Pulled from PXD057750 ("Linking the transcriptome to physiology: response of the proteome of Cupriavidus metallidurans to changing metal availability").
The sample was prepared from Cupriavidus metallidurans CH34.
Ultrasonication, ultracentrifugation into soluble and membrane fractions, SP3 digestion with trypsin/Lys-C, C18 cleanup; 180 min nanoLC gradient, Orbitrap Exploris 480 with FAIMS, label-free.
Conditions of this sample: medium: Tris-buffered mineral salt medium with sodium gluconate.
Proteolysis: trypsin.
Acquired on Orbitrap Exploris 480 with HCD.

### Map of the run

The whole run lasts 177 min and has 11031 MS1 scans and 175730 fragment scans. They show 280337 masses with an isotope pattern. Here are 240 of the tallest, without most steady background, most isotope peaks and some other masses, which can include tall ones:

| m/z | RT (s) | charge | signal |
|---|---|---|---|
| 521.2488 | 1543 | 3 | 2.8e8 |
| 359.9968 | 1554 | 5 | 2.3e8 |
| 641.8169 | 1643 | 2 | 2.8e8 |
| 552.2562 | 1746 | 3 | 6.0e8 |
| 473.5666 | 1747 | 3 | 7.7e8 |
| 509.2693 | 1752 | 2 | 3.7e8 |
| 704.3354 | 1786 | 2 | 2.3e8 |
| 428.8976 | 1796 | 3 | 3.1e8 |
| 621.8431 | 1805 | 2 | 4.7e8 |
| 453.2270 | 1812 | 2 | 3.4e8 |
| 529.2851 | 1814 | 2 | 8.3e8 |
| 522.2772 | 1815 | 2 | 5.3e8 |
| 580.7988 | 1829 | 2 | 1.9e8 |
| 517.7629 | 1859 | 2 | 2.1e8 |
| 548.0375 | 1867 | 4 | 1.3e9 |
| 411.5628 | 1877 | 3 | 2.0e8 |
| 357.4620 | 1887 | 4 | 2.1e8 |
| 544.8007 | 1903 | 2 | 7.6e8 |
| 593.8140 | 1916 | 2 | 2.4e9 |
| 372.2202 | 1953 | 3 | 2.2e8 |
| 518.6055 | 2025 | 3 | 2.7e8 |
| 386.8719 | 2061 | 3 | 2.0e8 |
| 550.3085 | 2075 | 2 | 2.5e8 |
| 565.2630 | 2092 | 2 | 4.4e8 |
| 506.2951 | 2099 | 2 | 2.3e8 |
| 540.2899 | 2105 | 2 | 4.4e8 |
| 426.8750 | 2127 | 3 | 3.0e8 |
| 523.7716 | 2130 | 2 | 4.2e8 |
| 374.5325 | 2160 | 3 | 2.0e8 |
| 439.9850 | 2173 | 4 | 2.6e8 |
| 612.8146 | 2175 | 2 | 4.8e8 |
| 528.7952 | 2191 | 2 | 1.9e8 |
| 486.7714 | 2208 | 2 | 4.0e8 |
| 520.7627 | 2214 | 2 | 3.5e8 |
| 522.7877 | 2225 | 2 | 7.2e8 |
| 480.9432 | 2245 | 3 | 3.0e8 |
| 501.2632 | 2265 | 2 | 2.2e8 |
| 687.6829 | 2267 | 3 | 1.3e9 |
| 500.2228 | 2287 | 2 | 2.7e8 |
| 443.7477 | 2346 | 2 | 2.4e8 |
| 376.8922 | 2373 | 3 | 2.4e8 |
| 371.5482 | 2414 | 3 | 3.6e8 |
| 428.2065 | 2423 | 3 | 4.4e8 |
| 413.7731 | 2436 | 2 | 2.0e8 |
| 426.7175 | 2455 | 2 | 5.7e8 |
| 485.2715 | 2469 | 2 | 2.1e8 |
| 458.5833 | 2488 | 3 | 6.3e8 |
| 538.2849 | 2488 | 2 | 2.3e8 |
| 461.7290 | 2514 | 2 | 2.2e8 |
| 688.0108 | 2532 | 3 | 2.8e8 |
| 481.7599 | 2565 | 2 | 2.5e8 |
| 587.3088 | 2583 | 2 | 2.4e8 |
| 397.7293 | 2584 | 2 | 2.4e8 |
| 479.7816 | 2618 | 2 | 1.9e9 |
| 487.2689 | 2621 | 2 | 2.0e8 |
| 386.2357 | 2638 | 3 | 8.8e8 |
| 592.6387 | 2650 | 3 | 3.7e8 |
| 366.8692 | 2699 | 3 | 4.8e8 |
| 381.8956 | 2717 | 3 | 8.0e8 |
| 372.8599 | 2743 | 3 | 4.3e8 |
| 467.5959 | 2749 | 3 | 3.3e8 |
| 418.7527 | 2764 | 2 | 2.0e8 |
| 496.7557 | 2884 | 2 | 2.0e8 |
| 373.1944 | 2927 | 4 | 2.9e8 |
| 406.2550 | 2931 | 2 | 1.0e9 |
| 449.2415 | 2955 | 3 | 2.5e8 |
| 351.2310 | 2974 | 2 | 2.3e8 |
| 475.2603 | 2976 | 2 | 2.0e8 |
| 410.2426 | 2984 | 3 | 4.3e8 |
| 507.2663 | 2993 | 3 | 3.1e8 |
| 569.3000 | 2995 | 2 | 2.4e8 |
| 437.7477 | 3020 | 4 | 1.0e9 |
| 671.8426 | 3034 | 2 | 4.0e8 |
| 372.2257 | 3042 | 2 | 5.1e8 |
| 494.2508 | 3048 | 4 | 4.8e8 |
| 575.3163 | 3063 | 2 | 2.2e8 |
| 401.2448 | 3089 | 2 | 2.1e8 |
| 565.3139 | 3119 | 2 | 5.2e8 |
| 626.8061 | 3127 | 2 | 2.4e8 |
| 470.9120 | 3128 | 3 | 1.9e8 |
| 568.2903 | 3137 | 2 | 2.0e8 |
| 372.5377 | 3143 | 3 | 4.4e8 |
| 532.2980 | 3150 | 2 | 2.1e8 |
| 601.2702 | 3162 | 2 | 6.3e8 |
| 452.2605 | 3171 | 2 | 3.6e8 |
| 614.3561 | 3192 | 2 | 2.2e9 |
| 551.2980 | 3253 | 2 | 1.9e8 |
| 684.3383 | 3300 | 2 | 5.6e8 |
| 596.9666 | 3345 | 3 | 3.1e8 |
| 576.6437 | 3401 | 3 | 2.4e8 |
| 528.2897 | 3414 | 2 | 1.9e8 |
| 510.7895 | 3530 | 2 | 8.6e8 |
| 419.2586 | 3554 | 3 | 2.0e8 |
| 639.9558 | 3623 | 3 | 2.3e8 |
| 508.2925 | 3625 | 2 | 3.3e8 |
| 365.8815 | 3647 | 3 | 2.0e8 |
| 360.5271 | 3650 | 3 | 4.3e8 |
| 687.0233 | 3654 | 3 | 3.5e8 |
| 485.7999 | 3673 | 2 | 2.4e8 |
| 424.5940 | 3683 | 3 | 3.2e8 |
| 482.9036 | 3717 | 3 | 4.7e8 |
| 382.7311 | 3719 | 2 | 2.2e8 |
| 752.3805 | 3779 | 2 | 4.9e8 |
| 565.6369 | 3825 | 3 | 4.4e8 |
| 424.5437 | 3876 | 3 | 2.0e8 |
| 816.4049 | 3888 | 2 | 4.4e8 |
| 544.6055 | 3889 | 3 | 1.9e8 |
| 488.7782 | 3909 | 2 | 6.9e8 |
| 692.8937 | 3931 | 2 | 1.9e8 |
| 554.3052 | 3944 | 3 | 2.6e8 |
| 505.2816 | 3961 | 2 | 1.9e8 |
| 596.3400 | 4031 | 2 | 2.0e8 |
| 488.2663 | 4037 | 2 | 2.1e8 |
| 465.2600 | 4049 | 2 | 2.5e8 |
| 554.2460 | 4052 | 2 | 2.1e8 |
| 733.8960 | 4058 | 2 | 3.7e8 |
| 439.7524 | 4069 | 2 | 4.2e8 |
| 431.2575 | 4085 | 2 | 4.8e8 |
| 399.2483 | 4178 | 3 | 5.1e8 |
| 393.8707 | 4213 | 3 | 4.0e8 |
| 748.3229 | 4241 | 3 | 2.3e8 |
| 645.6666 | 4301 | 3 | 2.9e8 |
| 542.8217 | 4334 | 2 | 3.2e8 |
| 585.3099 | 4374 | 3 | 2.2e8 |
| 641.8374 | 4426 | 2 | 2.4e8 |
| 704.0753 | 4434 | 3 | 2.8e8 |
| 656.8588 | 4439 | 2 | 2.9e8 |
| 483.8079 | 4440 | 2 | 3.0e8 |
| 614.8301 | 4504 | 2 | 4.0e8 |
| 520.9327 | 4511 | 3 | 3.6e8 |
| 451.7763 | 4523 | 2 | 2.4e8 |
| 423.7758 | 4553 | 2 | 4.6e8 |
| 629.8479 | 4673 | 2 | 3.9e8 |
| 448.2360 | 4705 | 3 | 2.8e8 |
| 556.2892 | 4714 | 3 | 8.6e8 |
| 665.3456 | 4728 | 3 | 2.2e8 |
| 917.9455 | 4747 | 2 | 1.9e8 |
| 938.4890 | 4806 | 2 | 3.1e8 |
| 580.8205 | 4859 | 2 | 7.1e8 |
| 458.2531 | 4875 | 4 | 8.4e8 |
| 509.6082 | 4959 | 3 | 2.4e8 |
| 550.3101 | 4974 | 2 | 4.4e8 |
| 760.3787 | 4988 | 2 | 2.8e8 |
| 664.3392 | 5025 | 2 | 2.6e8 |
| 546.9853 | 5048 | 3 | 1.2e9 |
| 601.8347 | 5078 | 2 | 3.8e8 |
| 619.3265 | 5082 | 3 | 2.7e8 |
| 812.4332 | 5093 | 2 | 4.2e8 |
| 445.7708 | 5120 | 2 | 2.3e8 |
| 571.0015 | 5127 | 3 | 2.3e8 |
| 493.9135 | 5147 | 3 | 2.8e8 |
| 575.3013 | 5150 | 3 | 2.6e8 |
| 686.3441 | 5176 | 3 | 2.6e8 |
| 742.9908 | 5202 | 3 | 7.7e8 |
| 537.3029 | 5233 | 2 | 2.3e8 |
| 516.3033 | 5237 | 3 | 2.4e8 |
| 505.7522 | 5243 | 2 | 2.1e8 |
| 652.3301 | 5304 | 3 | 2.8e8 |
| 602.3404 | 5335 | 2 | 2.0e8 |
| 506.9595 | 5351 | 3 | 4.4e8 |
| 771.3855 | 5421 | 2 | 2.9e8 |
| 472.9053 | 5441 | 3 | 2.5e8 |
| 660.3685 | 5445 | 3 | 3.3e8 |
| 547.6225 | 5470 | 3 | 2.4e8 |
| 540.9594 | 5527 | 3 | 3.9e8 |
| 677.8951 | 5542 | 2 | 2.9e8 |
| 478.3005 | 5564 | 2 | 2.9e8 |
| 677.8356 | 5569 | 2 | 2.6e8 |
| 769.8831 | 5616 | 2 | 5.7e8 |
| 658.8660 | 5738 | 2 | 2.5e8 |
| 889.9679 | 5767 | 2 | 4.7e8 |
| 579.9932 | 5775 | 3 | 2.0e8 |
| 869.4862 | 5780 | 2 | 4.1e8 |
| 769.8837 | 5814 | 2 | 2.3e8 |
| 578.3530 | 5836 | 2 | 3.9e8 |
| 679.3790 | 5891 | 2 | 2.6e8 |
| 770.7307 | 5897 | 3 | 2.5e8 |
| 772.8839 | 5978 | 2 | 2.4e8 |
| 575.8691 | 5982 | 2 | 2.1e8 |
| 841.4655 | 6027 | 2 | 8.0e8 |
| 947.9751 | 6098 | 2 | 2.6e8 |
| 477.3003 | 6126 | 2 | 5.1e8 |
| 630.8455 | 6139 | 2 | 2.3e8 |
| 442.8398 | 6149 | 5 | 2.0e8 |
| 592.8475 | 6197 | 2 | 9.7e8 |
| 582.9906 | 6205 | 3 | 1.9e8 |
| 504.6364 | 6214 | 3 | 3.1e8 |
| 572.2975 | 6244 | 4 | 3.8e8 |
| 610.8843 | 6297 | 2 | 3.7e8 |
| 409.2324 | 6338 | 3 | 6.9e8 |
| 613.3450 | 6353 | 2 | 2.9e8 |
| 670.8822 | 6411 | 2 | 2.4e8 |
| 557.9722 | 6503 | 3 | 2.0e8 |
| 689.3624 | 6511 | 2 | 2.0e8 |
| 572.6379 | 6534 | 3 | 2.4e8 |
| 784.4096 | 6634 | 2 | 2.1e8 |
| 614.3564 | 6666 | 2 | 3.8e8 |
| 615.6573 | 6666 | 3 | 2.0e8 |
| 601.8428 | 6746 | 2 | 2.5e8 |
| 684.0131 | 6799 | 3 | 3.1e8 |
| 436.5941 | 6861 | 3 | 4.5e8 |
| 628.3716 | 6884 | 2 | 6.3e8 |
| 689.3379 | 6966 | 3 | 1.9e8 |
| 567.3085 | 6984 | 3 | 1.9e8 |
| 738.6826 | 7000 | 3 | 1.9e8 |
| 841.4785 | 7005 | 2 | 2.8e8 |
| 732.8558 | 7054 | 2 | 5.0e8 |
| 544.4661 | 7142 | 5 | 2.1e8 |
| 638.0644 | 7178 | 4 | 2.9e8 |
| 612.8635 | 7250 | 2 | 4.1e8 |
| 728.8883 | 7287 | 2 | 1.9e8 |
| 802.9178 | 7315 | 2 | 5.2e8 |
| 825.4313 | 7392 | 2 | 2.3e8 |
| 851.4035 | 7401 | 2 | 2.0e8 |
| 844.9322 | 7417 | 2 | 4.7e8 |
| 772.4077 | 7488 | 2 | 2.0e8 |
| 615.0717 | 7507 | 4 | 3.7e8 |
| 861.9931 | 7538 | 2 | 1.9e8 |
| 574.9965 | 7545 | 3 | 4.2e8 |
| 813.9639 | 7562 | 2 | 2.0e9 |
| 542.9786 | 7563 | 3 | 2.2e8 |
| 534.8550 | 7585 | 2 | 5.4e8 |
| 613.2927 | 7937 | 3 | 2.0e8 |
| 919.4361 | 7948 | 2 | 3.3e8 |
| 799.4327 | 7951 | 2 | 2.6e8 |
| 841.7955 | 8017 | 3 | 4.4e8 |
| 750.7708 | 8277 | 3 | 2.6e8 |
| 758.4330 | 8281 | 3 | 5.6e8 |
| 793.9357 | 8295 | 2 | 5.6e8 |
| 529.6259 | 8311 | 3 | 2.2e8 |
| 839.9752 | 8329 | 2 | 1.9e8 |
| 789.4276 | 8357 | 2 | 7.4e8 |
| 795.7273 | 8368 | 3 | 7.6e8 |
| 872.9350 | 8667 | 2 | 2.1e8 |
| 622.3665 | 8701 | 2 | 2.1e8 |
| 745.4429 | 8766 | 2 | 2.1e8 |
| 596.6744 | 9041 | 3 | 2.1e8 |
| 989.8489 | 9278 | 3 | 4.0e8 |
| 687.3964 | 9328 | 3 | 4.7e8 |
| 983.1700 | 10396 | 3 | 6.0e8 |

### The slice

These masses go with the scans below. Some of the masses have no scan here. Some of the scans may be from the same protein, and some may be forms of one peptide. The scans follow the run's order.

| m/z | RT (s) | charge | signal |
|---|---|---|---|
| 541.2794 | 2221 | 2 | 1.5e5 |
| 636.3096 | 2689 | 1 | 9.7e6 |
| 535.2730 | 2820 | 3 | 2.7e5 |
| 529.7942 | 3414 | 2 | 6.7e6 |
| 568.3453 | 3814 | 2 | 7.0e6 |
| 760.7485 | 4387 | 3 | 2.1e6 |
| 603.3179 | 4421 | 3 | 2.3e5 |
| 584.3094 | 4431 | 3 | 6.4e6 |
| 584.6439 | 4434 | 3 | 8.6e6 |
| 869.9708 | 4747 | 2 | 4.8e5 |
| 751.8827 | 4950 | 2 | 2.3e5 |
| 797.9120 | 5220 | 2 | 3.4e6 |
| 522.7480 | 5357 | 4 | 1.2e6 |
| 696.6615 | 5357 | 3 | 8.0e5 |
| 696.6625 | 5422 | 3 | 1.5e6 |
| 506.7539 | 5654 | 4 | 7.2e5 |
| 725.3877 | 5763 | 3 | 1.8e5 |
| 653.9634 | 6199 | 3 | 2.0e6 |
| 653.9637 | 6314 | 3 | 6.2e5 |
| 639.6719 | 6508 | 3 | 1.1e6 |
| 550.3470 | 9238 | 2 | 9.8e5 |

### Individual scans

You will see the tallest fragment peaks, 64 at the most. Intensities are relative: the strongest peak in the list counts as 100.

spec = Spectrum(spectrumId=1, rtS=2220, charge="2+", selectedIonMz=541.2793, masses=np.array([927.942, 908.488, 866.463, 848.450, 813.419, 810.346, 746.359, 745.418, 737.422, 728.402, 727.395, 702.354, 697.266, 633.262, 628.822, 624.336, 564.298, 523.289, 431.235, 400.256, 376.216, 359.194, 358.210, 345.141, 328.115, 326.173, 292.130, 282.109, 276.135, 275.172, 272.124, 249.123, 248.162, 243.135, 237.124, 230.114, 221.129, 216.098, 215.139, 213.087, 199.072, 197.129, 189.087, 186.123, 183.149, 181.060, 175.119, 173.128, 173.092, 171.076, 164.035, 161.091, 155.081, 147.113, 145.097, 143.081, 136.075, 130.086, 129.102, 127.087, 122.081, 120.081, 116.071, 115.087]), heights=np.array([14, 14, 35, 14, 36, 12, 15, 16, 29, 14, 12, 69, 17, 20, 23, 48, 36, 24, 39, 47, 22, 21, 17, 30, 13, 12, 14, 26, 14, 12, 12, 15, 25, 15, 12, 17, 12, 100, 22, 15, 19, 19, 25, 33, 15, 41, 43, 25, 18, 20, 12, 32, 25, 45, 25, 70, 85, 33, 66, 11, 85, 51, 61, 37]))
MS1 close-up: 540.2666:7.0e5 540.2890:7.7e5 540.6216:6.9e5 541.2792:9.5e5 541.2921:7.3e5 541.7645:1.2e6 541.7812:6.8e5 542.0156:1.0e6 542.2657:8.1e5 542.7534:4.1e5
Match: SQEITFQTK, 0.99
Protein: Peptidase M20 (Rmet_3696, Q1LH08)
Peak annotations: y1 (147.113); y2 (248.162); y3 (376.216); y4 (523.289); y5 (624.336); y6 (737.422); y7 (866.463); b2 (216.098); b3 (345.141); y1-H2O (129.102); y1-NH3 (130.086); y3-H2O (358.210); y3-NH3 (359.194); y7-H2O (848.450); b2-NH3 (199.072); b3-NH3 (328.115); immonium F (120.081)

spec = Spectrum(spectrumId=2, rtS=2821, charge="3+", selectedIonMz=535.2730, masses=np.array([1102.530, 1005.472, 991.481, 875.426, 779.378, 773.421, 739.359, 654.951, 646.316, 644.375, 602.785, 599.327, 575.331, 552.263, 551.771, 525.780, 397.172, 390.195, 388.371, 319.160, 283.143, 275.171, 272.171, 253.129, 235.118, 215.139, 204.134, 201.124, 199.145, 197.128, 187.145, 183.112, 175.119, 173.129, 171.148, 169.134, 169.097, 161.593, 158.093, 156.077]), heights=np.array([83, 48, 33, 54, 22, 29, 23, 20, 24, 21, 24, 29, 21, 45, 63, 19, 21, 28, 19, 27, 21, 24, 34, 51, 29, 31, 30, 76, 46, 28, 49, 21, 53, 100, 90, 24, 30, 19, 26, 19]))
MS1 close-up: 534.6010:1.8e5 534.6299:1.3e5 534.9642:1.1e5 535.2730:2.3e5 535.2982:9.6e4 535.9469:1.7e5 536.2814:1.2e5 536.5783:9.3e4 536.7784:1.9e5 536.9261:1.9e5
Match: unassigned

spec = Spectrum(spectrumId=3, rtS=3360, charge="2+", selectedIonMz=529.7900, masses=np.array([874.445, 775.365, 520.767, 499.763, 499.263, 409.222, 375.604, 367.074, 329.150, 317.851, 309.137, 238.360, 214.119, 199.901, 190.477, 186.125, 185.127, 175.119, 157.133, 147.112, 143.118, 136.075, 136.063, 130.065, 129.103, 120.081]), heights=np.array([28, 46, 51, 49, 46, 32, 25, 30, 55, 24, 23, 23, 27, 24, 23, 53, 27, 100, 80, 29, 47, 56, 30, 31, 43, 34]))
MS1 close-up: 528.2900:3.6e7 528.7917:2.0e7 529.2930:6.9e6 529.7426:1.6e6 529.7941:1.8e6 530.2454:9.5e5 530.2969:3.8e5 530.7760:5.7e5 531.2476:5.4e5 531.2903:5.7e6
Match: not identified

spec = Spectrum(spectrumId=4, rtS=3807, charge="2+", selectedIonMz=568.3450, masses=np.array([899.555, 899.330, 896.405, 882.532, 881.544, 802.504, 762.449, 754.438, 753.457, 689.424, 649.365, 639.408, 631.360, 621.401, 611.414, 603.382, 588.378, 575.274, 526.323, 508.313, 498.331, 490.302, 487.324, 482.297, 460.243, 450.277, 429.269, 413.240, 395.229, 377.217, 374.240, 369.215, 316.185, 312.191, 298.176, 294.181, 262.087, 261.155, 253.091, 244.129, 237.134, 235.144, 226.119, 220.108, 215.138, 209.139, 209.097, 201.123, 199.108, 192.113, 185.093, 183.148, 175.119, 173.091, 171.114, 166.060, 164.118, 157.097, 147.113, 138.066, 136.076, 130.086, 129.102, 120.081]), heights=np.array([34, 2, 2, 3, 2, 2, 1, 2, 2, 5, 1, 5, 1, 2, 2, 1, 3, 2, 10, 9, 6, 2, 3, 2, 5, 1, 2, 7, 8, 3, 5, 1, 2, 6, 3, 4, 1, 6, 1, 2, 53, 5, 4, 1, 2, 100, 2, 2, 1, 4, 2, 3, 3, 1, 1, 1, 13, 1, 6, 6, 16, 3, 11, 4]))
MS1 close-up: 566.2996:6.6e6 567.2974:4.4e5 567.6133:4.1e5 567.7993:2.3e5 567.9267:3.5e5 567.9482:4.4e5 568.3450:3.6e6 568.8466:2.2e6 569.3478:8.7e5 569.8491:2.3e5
Match: HVPLTTLLNK, 0.99
Protein: Arsenate reductase or related protein (Glutaredoxin family) (arsC3, Q1LNH2)
Peak annotations: y1 (147.113); y2 (261.155); y3 (374.240); y4 (487.324); y5 (588.378); y6 (689.424); y7 (802.504); y8 (899.555); y8^2 (450.277); b2 (237.134); b6 (649.365); b7 (762.449); y1-H2O (129.102); y1-NH3 (130.086); y2-NH3 (244.129); y8-H2O (881.544); y8-NH3 (882.532); b6-H2O (631.360); b6-H2O^2 (316.185); a2 (209.139); internal LT (215.138); internal PLT-H2O (294.181); internal PLT (312.191); internal PLTT (413.240); internal LTTL (429.269); internal PLTTL (526.323); internal PLTTLL (639.408)

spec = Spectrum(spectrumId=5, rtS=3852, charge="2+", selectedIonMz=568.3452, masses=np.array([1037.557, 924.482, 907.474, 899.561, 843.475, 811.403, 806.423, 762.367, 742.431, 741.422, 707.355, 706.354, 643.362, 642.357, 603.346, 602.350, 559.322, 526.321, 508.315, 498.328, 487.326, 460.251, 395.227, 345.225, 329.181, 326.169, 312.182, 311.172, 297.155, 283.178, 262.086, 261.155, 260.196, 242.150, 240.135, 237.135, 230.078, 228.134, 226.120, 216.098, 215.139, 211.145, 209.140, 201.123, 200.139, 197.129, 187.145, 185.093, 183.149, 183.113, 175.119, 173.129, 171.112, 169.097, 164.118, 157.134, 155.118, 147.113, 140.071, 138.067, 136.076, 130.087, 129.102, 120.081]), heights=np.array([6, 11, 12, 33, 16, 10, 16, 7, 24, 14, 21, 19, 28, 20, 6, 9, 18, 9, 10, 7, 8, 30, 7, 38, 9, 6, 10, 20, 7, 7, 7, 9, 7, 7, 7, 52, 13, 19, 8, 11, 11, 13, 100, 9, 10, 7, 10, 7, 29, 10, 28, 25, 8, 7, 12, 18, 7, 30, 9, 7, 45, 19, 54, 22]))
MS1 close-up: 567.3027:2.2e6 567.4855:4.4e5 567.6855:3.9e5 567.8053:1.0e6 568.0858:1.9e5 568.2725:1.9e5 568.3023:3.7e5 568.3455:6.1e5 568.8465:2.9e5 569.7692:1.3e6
The same precursor as scan 4. Recurring here: that scan's b2, y1, y2, y4 and y8.
Match: HVPLTTLLNK, 0.90
Protein: Arsenate reductase or related protein (Glutaredoxin family) (arsC3, Q1LNH2)
Peak annotations: y1 (147.113); y2 (261.155); y4 (487.326); y8 (899.561); b2 (237.135); y1-H2O (129.102); y1-NH3 (130.087); a2 (209.140); internal PLTTL (526.321)

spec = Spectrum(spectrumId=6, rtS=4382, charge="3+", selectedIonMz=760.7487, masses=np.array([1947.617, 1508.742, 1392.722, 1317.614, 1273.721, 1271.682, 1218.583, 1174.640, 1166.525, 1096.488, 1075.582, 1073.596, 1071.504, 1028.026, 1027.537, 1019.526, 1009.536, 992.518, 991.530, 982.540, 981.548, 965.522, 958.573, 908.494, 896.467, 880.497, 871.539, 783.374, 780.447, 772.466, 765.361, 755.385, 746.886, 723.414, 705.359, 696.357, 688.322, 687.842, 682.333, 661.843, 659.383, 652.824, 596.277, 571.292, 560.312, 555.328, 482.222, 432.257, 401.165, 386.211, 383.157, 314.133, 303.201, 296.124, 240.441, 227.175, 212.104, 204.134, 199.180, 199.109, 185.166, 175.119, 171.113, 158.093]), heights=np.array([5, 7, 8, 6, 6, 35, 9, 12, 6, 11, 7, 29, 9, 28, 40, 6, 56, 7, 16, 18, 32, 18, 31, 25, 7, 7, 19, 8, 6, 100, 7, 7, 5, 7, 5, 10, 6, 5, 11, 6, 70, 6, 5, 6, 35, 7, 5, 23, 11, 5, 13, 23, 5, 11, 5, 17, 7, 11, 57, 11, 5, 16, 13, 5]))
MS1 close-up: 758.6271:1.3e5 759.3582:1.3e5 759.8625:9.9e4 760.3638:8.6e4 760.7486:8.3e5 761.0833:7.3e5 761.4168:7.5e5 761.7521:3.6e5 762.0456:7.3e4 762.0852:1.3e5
Match: LIGDRPAGQTPTDSVIVQSAVR, 0.99
Protein: Peptidase M20 (Rmet_3696, Q1LH08)
Peak annotations: y1 (175.119); y4 (432.257); y5 (560.312); y6 (659.383); y7 (772.466); y8 (871.539); y9 (958.573); y10 (1073.596); y11 (1174.640); y12 (1271.682); y20^2 (1027.537); b2 (227.175); b5 (555.328); b7 (723.414); b8 (780.447); b9 (908.494); b10 (1009.536); b13^2 (661.843); b14^2 (705.359); y1-NH3 (158.093); y21-NH3^2 (1075.582); b10-H2O (991.530); b10-NH3 (992.518); b13-H2O^2 (652.824); b14-H2O^2 (696.357); a2 (199.180); a9 (880.497); a10 (981.548); internal IG (171.113); internal TP (199.109); internal PTD-H2O (296.124); internal PTD (314.133); internal PTDS (401.165)

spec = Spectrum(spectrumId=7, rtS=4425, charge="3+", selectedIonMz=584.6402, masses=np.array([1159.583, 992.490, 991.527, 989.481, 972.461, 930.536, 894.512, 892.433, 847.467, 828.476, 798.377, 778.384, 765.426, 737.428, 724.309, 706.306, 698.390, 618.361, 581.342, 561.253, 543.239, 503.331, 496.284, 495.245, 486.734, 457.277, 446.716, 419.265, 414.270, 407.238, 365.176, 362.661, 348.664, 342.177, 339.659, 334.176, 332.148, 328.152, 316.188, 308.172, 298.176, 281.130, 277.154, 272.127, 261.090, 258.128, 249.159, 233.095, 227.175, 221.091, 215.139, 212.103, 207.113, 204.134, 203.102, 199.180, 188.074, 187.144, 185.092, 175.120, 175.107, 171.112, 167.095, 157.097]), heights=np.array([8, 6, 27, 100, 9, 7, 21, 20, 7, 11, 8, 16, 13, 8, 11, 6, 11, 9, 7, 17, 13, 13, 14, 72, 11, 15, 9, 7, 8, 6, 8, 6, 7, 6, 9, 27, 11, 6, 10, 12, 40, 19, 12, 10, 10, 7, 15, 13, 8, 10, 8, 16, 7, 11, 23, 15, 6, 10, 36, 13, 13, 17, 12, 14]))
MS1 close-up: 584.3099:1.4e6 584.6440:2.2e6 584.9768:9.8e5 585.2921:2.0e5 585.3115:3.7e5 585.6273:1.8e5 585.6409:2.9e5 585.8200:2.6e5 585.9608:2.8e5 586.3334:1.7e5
Match: TTLLYGIPNC(+57.02)DTVKR via the M+1 peak, 0.90
Protein: Arsenate reductase or related protein (Glutaredoxin family) (arsC3, Q1LNH2)
Peak annotations: y1 (175.120); y4 (503.331); y5 (618.361); y6 (778.384); y7 (892.433); y7^2 (446.716); y8 (989.481); y8^2 (495.245); y10 (1159.583); b2 (203.102); b3 (316.188); y8-NH3 (972.461); y8-NH3^2 (486.734); b2-H2O (185.092); b3-H2O (298.176); a2 (175.107); internal GI (171.112); internal TL-CO (187.144); internal LL-CO (199.180); internal PN (212.103); internal TL (215.139); internal YG (221.091); internal LL (227.175); internal LY-CO (249.159); internal LY (277.154); internal LYG (334.176)

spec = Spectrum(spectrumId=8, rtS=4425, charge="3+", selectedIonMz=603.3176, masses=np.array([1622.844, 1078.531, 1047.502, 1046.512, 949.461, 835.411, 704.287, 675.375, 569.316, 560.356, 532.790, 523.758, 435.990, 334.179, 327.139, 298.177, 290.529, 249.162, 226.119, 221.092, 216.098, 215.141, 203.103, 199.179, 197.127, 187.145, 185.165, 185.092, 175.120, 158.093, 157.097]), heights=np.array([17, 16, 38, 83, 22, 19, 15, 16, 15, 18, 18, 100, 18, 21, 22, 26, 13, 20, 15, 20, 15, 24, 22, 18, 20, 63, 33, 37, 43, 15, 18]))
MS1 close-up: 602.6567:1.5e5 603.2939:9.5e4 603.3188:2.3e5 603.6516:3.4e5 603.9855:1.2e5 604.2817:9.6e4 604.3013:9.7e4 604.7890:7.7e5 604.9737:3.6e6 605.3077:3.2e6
Match: TTLLYGIPNC(+57.02)DTVK(+57.02)R, 0.70
Protein: Arsenate reductase or related protein (Glutaredoxin family) (arsC3, Q1LNH2), if the peptide is right
Peak annotations: y1 (175.120); y4 (560.356); y5 (675.375); y6 (835.411); y7 (949.461); y8 (1046.512); y8^2 (523.758); b2 (203.103); y1-NH3 (158.093); b2-H2O (185.092); b3-H2O (298.177); internal TL-CO (187.145); internal TL-H2O (197.127); internal TL (215.141); internal YG (221.092); internal LYG (334.179)

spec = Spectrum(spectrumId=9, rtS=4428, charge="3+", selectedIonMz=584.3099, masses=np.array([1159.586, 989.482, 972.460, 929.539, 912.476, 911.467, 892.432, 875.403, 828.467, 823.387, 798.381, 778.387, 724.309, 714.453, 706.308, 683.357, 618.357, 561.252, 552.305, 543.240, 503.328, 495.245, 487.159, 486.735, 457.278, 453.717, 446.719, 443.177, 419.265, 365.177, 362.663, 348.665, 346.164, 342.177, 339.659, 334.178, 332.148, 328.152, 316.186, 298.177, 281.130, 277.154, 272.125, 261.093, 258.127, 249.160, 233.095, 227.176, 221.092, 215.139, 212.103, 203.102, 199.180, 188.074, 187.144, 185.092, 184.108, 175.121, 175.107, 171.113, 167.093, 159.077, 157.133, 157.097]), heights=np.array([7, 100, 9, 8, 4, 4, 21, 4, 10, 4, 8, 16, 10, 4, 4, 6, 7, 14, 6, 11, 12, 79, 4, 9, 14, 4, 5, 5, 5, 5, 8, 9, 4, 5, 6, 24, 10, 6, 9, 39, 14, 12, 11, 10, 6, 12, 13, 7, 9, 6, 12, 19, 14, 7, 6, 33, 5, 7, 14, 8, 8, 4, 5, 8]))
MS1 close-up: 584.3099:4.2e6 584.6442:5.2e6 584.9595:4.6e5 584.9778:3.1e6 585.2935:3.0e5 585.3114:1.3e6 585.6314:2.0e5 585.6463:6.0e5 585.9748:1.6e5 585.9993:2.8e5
Match: TTLLYGIPNC(+57.02)DTVKR, 0.99
Protein: Arsenate reductase or related protein (Glutaredoxin family) (arsC3, Q1LNH2)
Peak annotations: y1 (175.121); y4 (503.328); y5 (618.357); y6 (778.387); y7 (892.432); y7^2 (446.719); y8 (989.482); y8^2 (495.245); y10 (1159.586); b2 (203.102); b3 (316.186); y7-NH3 (875.403); y8-NH3 (972.460); y8-NH3^2 (486.735); b2-H2O (185.092); b3-H2O (298.177); a2 (175.107); internal GI (171.113); internal PN-CO (184.108); internal TL-CO (187.144); internal LL-CO (199.180); internal PN (212.103); internal TL (215.139); internal YG (221.092); internal LL (227.176); internal LY-CO (249.160); internal LY (277.154); internal LYG (334.178); internal PNC(+57.02)D (487.159)

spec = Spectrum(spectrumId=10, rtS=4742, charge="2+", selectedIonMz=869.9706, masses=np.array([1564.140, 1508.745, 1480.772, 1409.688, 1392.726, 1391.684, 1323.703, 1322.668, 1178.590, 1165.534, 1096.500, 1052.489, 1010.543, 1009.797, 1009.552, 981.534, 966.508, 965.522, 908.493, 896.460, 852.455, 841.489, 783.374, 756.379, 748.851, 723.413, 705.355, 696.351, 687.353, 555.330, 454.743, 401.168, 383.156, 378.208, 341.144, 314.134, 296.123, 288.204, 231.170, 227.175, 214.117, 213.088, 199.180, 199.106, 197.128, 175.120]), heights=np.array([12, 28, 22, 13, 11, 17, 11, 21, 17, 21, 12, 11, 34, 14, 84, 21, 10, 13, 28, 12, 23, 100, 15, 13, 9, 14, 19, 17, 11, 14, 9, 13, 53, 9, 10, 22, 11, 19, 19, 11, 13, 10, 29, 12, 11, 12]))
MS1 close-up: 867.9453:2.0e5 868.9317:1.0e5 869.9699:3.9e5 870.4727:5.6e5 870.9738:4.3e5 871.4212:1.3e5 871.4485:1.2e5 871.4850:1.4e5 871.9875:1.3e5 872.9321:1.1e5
Compared with scan 6, this peptide measures about 541.30 Da lighter. The peaks in common include that scan's b2, b5, b7, b9, b10 and b14^2. Moved by the same mass: scan 6's y7 to 231.170 (y2 here).
Match: LIGDRPAGQTPTDSVIV, 0.99
Protein: Peptidase M20 (Rmet_3696, Q1LH08)
Peak annotations: y2 (231.170); b2 (227.175); b5 (555.330); b7 (723.413); b9 (908.493); b9^2 (454.743); b10 (1009.552); b13 (1322.668); b14 (1409.688); b14^2 (705.355); y13-NH3 (1323.703); b14-H2O (1391.684); b14-H2O^2 (696.351); a2 (199.180); internal PTD-H2O (296.123); internal PTD (314.134); internal PTDS (401.168)

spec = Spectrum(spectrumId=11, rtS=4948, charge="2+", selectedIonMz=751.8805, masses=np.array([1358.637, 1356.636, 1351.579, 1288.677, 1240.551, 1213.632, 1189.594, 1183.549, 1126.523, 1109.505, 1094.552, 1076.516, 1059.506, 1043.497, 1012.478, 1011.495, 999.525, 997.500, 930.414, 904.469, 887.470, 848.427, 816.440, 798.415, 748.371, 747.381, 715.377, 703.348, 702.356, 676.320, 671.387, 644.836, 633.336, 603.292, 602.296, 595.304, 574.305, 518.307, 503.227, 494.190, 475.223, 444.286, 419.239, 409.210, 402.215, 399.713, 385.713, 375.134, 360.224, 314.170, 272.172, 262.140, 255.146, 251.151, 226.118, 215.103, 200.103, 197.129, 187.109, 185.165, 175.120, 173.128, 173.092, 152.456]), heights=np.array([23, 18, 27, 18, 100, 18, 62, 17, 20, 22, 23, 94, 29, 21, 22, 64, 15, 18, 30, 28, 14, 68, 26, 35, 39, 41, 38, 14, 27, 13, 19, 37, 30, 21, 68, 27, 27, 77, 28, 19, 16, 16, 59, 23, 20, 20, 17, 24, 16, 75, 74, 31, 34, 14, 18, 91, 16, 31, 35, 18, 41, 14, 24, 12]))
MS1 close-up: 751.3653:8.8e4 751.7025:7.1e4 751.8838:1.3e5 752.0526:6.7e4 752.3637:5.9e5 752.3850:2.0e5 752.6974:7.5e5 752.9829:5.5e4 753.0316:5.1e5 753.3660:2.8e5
Match: no reliable match
A peptide near this m/z would explain some peaks: KC(+57.02)DVVLTAQGGDYTNDVFPR/3 at m/z 752.36, with y1 (175.120); y2 (272.172); y3 (419.239); b4 (503.227); y4 (518.307); b5 (602.296); y5 (633.336); b6 (715.377); y6 (747.381); y7 (848.427); b8 (887.470); y8 (1011.495); y9 (1126.523); y11 (1240.551)

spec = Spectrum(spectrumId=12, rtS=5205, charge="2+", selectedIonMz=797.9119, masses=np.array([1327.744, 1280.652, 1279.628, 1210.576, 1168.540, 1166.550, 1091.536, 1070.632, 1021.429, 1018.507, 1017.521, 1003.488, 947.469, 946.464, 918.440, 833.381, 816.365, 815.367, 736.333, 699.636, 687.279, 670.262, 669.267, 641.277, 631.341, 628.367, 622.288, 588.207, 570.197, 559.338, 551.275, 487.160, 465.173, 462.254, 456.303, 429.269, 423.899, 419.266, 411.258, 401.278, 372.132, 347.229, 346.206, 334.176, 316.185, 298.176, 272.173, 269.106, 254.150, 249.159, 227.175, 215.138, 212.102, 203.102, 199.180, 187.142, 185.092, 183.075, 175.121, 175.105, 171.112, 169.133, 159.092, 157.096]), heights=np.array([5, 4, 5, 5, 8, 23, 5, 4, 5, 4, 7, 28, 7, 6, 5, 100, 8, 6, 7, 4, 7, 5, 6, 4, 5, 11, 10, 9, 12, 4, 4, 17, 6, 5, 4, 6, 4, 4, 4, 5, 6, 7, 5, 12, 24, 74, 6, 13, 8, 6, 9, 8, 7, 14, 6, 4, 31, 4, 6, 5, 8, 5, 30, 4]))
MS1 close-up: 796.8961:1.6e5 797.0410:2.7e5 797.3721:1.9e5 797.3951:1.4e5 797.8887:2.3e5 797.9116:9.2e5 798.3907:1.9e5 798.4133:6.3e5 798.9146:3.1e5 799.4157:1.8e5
Relative to scan 9, the neutral mass is about 156.10 Da lighter. The peaks in common include scan 9's b2 and b3. Shifted by that mass: that scan's y4 to 347.229 (y3 here), y5 to 462.254 (y4 here), y6 to 622.288 (y5 here), y7 to 736.333 (y6 here), y8 to 833.381 (y7 here).
Match: TTLLYGIPNC(+57.02)DTVK, 0.99
Protein: Arsenate reductase or related protein (Glutaredoxin family) (arsC3, Q1LNH2)
Peak annotations: y3 (347.229); y4 (462.254); y5 (622.288); y6 (736.333); y7 (833.381); y8 (946.464); y9 (1003.488); y10 (1166.550); y11 (1279.628); b2 (203.102); b3 (316.185); b4 (429.269); y7-H2O (815.367); y7-NH3 (816.365); b2-H2O (185.092); b3-H2O (298.176); b4-H2O (411.258); b6-H2O (631.341); a2 (175.105); a4 (401.278); internal GI (171.112); internal TL-CO (187.142); internal LL-CO (199.180); internal PN (212.102); internal TL (215.138); internal LL (227.175); internal LYG (334.176); internal PNC(+57.02) (372.132); internal PNC(+57.02)D (487.160); internal PNC(+57.02)DT (588.207); internal PNC(+57.02)DTV (687.279); y8 iso1 (947.469)

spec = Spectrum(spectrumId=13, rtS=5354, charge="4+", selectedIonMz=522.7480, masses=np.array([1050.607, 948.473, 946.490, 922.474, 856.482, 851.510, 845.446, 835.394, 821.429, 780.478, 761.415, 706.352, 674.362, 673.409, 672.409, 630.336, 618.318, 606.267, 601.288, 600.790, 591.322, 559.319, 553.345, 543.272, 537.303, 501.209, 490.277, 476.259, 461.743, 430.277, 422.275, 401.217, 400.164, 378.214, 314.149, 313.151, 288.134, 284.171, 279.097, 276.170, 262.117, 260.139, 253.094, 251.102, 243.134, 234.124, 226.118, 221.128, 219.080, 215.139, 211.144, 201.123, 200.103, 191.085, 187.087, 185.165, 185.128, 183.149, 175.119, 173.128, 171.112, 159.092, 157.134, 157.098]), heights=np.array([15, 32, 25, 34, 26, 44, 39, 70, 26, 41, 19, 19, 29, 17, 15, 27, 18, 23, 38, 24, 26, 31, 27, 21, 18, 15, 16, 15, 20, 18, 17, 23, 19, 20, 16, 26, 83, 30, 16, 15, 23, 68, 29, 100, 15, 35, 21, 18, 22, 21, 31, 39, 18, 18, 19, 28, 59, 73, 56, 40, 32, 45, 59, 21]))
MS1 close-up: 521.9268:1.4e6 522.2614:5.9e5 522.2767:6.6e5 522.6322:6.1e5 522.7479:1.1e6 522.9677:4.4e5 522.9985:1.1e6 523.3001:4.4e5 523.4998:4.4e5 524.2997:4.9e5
Match: TWLESN(+0.98)GVDYTFHDFKK, 0.90
Protein: Arsenate reductase or related protein (Glutaredoxin family) (arsC3, Q1LNH2)
Peak annotations: y3 (422.275); y4 (537.303); y5 (674.362); y6 (821.429); y7 (922.474); y7^2 (461.743); y8^2 (543.272); y9^2 (600.790); b2 (288.134); b3 (401.217); a2 (260.139); internal TFHD (501.209); immonium W (159.092)

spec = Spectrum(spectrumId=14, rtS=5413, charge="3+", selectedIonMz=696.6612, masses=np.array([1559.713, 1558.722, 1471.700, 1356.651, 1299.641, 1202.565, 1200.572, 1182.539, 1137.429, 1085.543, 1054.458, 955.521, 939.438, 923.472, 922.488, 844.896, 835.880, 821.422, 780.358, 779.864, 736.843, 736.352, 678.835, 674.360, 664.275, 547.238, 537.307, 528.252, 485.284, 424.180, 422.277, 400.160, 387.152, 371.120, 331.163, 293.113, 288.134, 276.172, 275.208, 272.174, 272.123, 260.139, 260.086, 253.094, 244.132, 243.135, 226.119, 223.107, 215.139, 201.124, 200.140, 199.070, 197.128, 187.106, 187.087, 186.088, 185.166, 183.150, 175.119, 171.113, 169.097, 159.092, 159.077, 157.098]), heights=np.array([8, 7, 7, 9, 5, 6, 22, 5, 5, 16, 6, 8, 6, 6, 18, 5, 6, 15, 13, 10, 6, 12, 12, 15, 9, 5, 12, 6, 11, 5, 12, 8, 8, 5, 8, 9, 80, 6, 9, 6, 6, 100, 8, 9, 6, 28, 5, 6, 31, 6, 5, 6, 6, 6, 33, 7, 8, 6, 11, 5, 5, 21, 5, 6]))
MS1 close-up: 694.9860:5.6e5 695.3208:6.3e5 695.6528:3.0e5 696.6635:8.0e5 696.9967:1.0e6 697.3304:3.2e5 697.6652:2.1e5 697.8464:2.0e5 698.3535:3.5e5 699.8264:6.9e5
The same neutral mass as scan 13, in a different charge state. The peaks in common include that scan's b2, y3, y4, y5, y6 and y7.
Match: TWLESN(+0.98)GVDYTFHDFKK, 0.99
Protein: Arsenate reductase or related protein (Glutaredoxin family) (arsC3, Q1LNH2)
Peak annotations: y2 (275.208); y3 (422.277); y4 (537.307); y5 (674.360); y6 (821.422); y7 (922.488); y8 (1085.543); y9 (1200.572); y10 (1299.641); y11 (1356.651); y11^2 (678.835); y12 (1471.700); y12^2 (736.352); y13 (1558.722); y13^2 (779.864); b2 (288.134); y14-NH3^2 (835.880); a2 (260.139); internal GV (157.098); internal LE-CO (215.139); internal LE (243.135); internal HD (253.094); internal SN(+0.98)G (260.086); internal N(+0.98)GV (272.123); internal FK (276.172); internal N(+0.98)GVD (387.152); internal FHD (400.160); immonium W (159.092); y13 iso1 (1559.713)

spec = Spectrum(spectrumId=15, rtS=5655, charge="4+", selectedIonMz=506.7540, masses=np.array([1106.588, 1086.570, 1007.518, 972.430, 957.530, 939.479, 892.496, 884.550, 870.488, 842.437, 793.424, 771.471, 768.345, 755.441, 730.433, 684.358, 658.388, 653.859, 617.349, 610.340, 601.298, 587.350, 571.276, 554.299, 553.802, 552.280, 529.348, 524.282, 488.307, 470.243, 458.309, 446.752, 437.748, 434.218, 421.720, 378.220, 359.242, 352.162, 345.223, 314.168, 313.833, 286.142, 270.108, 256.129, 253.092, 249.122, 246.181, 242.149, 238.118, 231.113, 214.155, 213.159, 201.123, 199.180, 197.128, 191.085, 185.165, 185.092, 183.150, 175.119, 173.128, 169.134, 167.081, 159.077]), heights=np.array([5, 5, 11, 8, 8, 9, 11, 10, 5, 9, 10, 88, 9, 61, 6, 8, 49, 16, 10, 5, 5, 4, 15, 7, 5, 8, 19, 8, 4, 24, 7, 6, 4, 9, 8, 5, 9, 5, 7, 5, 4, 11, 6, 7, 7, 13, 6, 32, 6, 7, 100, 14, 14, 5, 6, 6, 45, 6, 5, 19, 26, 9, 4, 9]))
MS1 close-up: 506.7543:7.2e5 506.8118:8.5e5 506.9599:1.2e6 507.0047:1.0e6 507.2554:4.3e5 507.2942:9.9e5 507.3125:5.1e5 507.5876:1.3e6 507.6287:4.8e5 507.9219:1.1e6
Match: GPGGHSFGAFGLPSAIHAMGR, 0.90
Protein: Peptidase M20 (Rmet_3696, Q1LH08)
Peak annotations: y1 (175.119); y4 (434.218); y5 (571.276); y5^2 (286.142); y6 (684.358); y8 (842.437); y8^2 (421.720); y9 (939.479); y9^2 (470.243); y9^3 (313.833); b9 (768.345); b11 (972.430)
Another precursor seems to contribute: VLSIVDHPALDAIR/3 at m/z 506.96, with b2 (213.159); y3 (359.242); y5 (587.350); y6 (658.388); y7 (755.441); y8 (892.496); y10 (1106.588)

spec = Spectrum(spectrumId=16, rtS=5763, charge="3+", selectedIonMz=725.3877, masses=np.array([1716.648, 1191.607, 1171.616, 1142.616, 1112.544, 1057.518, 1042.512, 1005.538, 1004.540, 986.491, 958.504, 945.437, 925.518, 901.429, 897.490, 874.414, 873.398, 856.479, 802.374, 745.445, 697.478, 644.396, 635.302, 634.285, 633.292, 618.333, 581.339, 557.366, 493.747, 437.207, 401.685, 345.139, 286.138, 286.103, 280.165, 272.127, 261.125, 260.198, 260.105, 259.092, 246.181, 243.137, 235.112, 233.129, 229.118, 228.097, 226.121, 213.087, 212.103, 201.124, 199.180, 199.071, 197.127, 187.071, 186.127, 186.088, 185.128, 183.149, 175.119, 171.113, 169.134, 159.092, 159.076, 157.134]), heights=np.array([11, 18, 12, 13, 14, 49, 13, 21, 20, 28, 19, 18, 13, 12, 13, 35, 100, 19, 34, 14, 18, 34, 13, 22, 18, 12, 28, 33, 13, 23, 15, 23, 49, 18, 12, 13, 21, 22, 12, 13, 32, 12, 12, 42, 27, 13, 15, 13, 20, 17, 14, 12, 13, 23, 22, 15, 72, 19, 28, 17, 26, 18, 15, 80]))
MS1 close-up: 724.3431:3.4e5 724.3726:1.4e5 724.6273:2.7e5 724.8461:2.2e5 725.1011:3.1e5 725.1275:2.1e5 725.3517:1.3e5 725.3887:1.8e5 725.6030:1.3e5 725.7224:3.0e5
Match: TRAESEAGAIALMQTSPSLIK, 0.99
Protein: Arsenate reductase or related protein (Glutaredoxin family) (arsC3, Q1LNH2)
Peak annotations: y2 (260.198); y5 (557.366); y6 (644.396); y7 (745.445); y9 (1004.540); b8 (802.374); b8^2 (401.685); b9 (873.398); b9^2 (437.207); b10 (986.491); b10^2 (493.747); b11 (1057.518); b18^2 (901.429); y8-NH3 (856.479); y11-NH3 (1171.616); b20-H2O^2 (1005.538); internal TSP (286.138); internal SEAG (345.139)

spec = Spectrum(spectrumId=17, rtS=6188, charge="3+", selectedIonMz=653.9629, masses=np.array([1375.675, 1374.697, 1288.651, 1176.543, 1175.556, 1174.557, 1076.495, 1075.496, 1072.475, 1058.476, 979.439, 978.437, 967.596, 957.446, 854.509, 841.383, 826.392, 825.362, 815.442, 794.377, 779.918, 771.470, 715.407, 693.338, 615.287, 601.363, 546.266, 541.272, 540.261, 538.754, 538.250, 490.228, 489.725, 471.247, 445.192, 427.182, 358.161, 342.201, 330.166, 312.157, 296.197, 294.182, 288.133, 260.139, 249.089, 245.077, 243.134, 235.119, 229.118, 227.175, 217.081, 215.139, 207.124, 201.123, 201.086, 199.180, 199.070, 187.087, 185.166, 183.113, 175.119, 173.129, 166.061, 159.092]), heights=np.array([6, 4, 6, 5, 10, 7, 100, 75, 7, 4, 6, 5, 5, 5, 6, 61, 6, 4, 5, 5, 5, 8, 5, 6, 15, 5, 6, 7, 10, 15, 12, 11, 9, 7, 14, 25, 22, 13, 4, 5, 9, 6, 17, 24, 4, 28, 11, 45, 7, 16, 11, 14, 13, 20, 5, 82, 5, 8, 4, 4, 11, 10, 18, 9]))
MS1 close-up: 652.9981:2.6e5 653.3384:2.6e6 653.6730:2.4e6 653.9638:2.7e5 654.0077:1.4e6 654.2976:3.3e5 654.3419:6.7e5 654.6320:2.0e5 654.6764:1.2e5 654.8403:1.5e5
Relative to scan 14, the neutral mass is about 128.09 Da lighter. Shared peaks include scan 14's b2. Shifted by that mass: scan 14's y3 to 294.182 (y2 here), y5 to 546.266 (y4 here), y6 to 693.338 (y5 here), y7 to 794.377 (y6 here), y8 to 957.446 (y7 here).
Match: TWLESN(+0.98)GVDYTFHDFK, 0.85
Protein: Arsenate reductase or related protein (Glutaredoxin family) (arsC3, Q1LNH2)
Peak annotations: y2 (294.182); y4 (546.266); y5 (693.338); y6 (794.377); y7 (957.446); y8 (1072.475); b2 (288.133); a2 (260.139); immonium W (159.092)

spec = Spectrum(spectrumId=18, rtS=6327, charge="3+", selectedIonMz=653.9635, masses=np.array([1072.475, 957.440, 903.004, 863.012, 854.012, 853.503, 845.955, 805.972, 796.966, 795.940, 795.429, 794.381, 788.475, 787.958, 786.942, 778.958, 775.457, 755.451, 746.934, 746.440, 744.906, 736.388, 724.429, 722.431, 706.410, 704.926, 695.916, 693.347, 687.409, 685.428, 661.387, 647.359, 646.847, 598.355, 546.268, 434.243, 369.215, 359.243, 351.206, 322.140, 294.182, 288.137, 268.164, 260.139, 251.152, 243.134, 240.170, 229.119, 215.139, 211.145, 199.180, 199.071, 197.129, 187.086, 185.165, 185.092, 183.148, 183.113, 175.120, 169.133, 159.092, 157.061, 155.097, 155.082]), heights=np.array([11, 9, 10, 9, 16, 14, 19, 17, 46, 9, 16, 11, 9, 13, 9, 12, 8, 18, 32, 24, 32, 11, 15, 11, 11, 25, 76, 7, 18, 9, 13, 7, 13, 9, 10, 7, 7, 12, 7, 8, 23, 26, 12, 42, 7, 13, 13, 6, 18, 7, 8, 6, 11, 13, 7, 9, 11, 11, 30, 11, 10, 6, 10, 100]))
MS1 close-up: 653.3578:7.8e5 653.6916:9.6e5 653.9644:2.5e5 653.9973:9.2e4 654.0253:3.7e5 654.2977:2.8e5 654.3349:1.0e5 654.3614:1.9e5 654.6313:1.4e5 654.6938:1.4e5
The same precursor as scan 17, but 2 min later. Recurring here: that scan's b2, y2, y4, y5, y6, y7 and y8.
Match: TWLESN(+0.98)GVDYTFHDFK, 0.80
Protein: Arsenate reductase or related protein (Glutaredoxin family) (arsC3, Q1LNH2), if the peptide is right
Peak annotations: y2 (294.182); y4 (546.268); y5 (693.347); y6 (794.381); y7 (957.440); y8 (1072.475); b2 (288.137); a2 (260.139); immonium W (159.092)

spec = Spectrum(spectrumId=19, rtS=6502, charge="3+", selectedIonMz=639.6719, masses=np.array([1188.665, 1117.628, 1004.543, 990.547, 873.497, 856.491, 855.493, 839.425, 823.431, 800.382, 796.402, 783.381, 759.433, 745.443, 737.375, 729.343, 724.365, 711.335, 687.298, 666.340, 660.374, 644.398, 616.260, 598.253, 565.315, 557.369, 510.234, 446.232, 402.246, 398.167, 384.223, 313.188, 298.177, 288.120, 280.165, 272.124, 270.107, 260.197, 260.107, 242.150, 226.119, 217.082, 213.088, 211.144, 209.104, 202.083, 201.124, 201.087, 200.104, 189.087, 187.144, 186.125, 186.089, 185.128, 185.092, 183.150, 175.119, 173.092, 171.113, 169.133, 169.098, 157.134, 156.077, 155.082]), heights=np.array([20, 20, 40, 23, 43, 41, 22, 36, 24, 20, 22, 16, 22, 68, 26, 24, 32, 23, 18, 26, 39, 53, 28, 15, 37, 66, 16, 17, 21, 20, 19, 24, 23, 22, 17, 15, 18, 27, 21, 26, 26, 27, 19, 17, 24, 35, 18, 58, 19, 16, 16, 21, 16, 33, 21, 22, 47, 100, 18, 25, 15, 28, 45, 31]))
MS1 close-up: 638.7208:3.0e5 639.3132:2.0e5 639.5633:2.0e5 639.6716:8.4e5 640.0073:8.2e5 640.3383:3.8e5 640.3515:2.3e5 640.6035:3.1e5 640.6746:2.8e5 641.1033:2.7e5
Relative to scan 16, this peptide measures about 257.15 Da lighter. Shared peaks include scan 16's y2, y5, y6, y7 and y9. Moved by the same mass: that scan's b9 to 616.260 (b7 here), b10 to 729.343 (b8 here), b11 to 800.382 (b9 here).
Match: AESEAGAIALMQTSPSLIK, 0.99
Protein: Arsenate reductase or related protein (Glutaredoxin family) (arsC3, Q1LNH2)
Peak annotations: y2 (260.197); y3^2 (187.144); y5 (557.369); y6 (644.398); y7 (745.443); y8 (873.497); y9 (1004.543); y10 (1117.628); y11 (1188.665); b2 (201.087); b3 (288.120); b7 (616.260); b8 (729.343); b9 (800.382); y8-H2O (855.493); y8-NH3 (856.491); b3-H2O (270.107); b7-H2O (598.253); b8-H2O (711.335); a2 (173.092); internal AI-CO (157.134); internal SP (185.092); internal AI (185.128); internal TS (189.087); internal AGA (200.104); internal SL (201.124); internal ES (217.082); internal GAI (242.150); internal MQ (260.107); internal SPS (272.124); internal PSL-H2O (280.165); internal PSL (298.177); internal AGAI (313.188)

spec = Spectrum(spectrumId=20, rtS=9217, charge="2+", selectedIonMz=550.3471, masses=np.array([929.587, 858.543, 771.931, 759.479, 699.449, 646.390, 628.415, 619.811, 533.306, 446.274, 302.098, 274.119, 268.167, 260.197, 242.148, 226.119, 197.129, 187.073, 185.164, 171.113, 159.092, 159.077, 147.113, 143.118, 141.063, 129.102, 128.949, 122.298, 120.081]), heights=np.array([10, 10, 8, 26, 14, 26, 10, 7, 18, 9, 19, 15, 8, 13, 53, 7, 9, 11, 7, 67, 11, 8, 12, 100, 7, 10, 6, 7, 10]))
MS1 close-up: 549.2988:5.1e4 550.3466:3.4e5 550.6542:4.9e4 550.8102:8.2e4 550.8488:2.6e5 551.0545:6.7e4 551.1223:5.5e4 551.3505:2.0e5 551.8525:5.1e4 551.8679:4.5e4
Match: GLAVLLSWLK, 0.99
Protein: Peptidase M20 (Rmet_3696, Q1LH08)
Peak annotations: y1 (147.113); y2 (260.197); y3 (446.274); y4 (533.306); y5 (646.390); y6 (759.479); y7 (858.543); y8 (929.587); b2 (171.113); b3 (242.148); y1-H2O (129.102); a2 (143.118); internal SW (274.119); immonium W (159.092)

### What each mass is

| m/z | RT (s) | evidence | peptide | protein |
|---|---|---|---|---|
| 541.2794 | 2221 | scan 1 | SQEITFQTK | Peptidase M20 (Q1LH08) |
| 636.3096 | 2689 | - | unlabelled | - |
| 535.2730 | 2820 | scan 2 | unlabelled | - |
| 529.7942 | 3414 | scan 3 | unlabelled | - |
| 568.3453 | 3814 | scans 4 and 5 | HVPLTTLLNK | arsC3 |
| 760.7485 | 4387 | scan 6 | LIGDRPAGQTPTDSVIVQSAVR | Peptidase M20 (Q1LH08) |
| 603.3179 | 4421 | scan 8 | TTLLYGIPNC(+57.02)DTVK(+57.02)R (uncertain) | arsC3, if the peptide is right |
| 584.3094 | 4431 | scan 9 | TTLLYGIPNC(+57.02)DTVKR | arsC3 |
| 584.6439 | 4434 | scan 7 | TTLLYGIPNC(+57.02)DTVKR via the M+1 peak | arsC3 |
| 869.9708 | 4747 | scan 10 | LIGDRPAGQTPTDSVIV | Peptidase M20 (Q1LH08) |
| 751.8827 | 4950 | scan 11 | unlabelled | - |
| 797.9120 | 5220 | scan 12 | TTLLYGIPNC(+57.02)DTVK | arsC3 |
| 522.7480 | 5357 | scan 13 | TWLESN(+0.98)GVDYTFHDFKK | arsC3 |
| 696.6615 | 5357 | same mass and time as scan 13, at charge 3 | TWLESN(+0.98)GVDYTFHDFKK | arsC3 |
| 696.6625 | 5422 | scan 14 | TWLESN(+0.98)GVDYTFHDFKK | arsC3 |
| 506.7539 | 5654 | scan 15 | GPGGHSFGAFGLPSAIHAMGR | Peptidase M20 (Q1LH08) |
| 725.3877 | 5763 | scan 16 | TRAESEAGAIALMQTSPSLIK | arsC3 |
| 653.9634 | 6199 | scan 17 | TWLESN(+0.98)GVDYTFHDFK | arsC3 |
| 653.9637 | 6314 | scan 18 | TWLESN(+0.98)GVDYTFHDFK (uncertain) | arsC3, if the peptide is right |
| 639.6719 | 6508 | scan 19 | AESEAGAIALMQTSPSLIK | arsC3 |
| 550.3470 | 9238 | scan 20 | GLAVLLSWLK | Peptidase M20 (Q1LH08) |

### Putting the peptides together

- Scans 1, 6, 10, 15 and 20: 5 peptides of Peptidase M20 (Rmet_3696, Q1LH08). These scans cover residues 157-166, 236-256 and 333-363 of its 452 residues.
- Scans 4, 5, 7, 9, 12, 13, 14, 16, 17 and 19: 7 peptides of Arsenate reductase or related protein (Glutaredoxin family) (arsC3, Q1LNH2). These scans cover residues 2-16, 19-35, 49-58 and 72-92 of its 115 residues. Scans 8 and 18 may belong here too.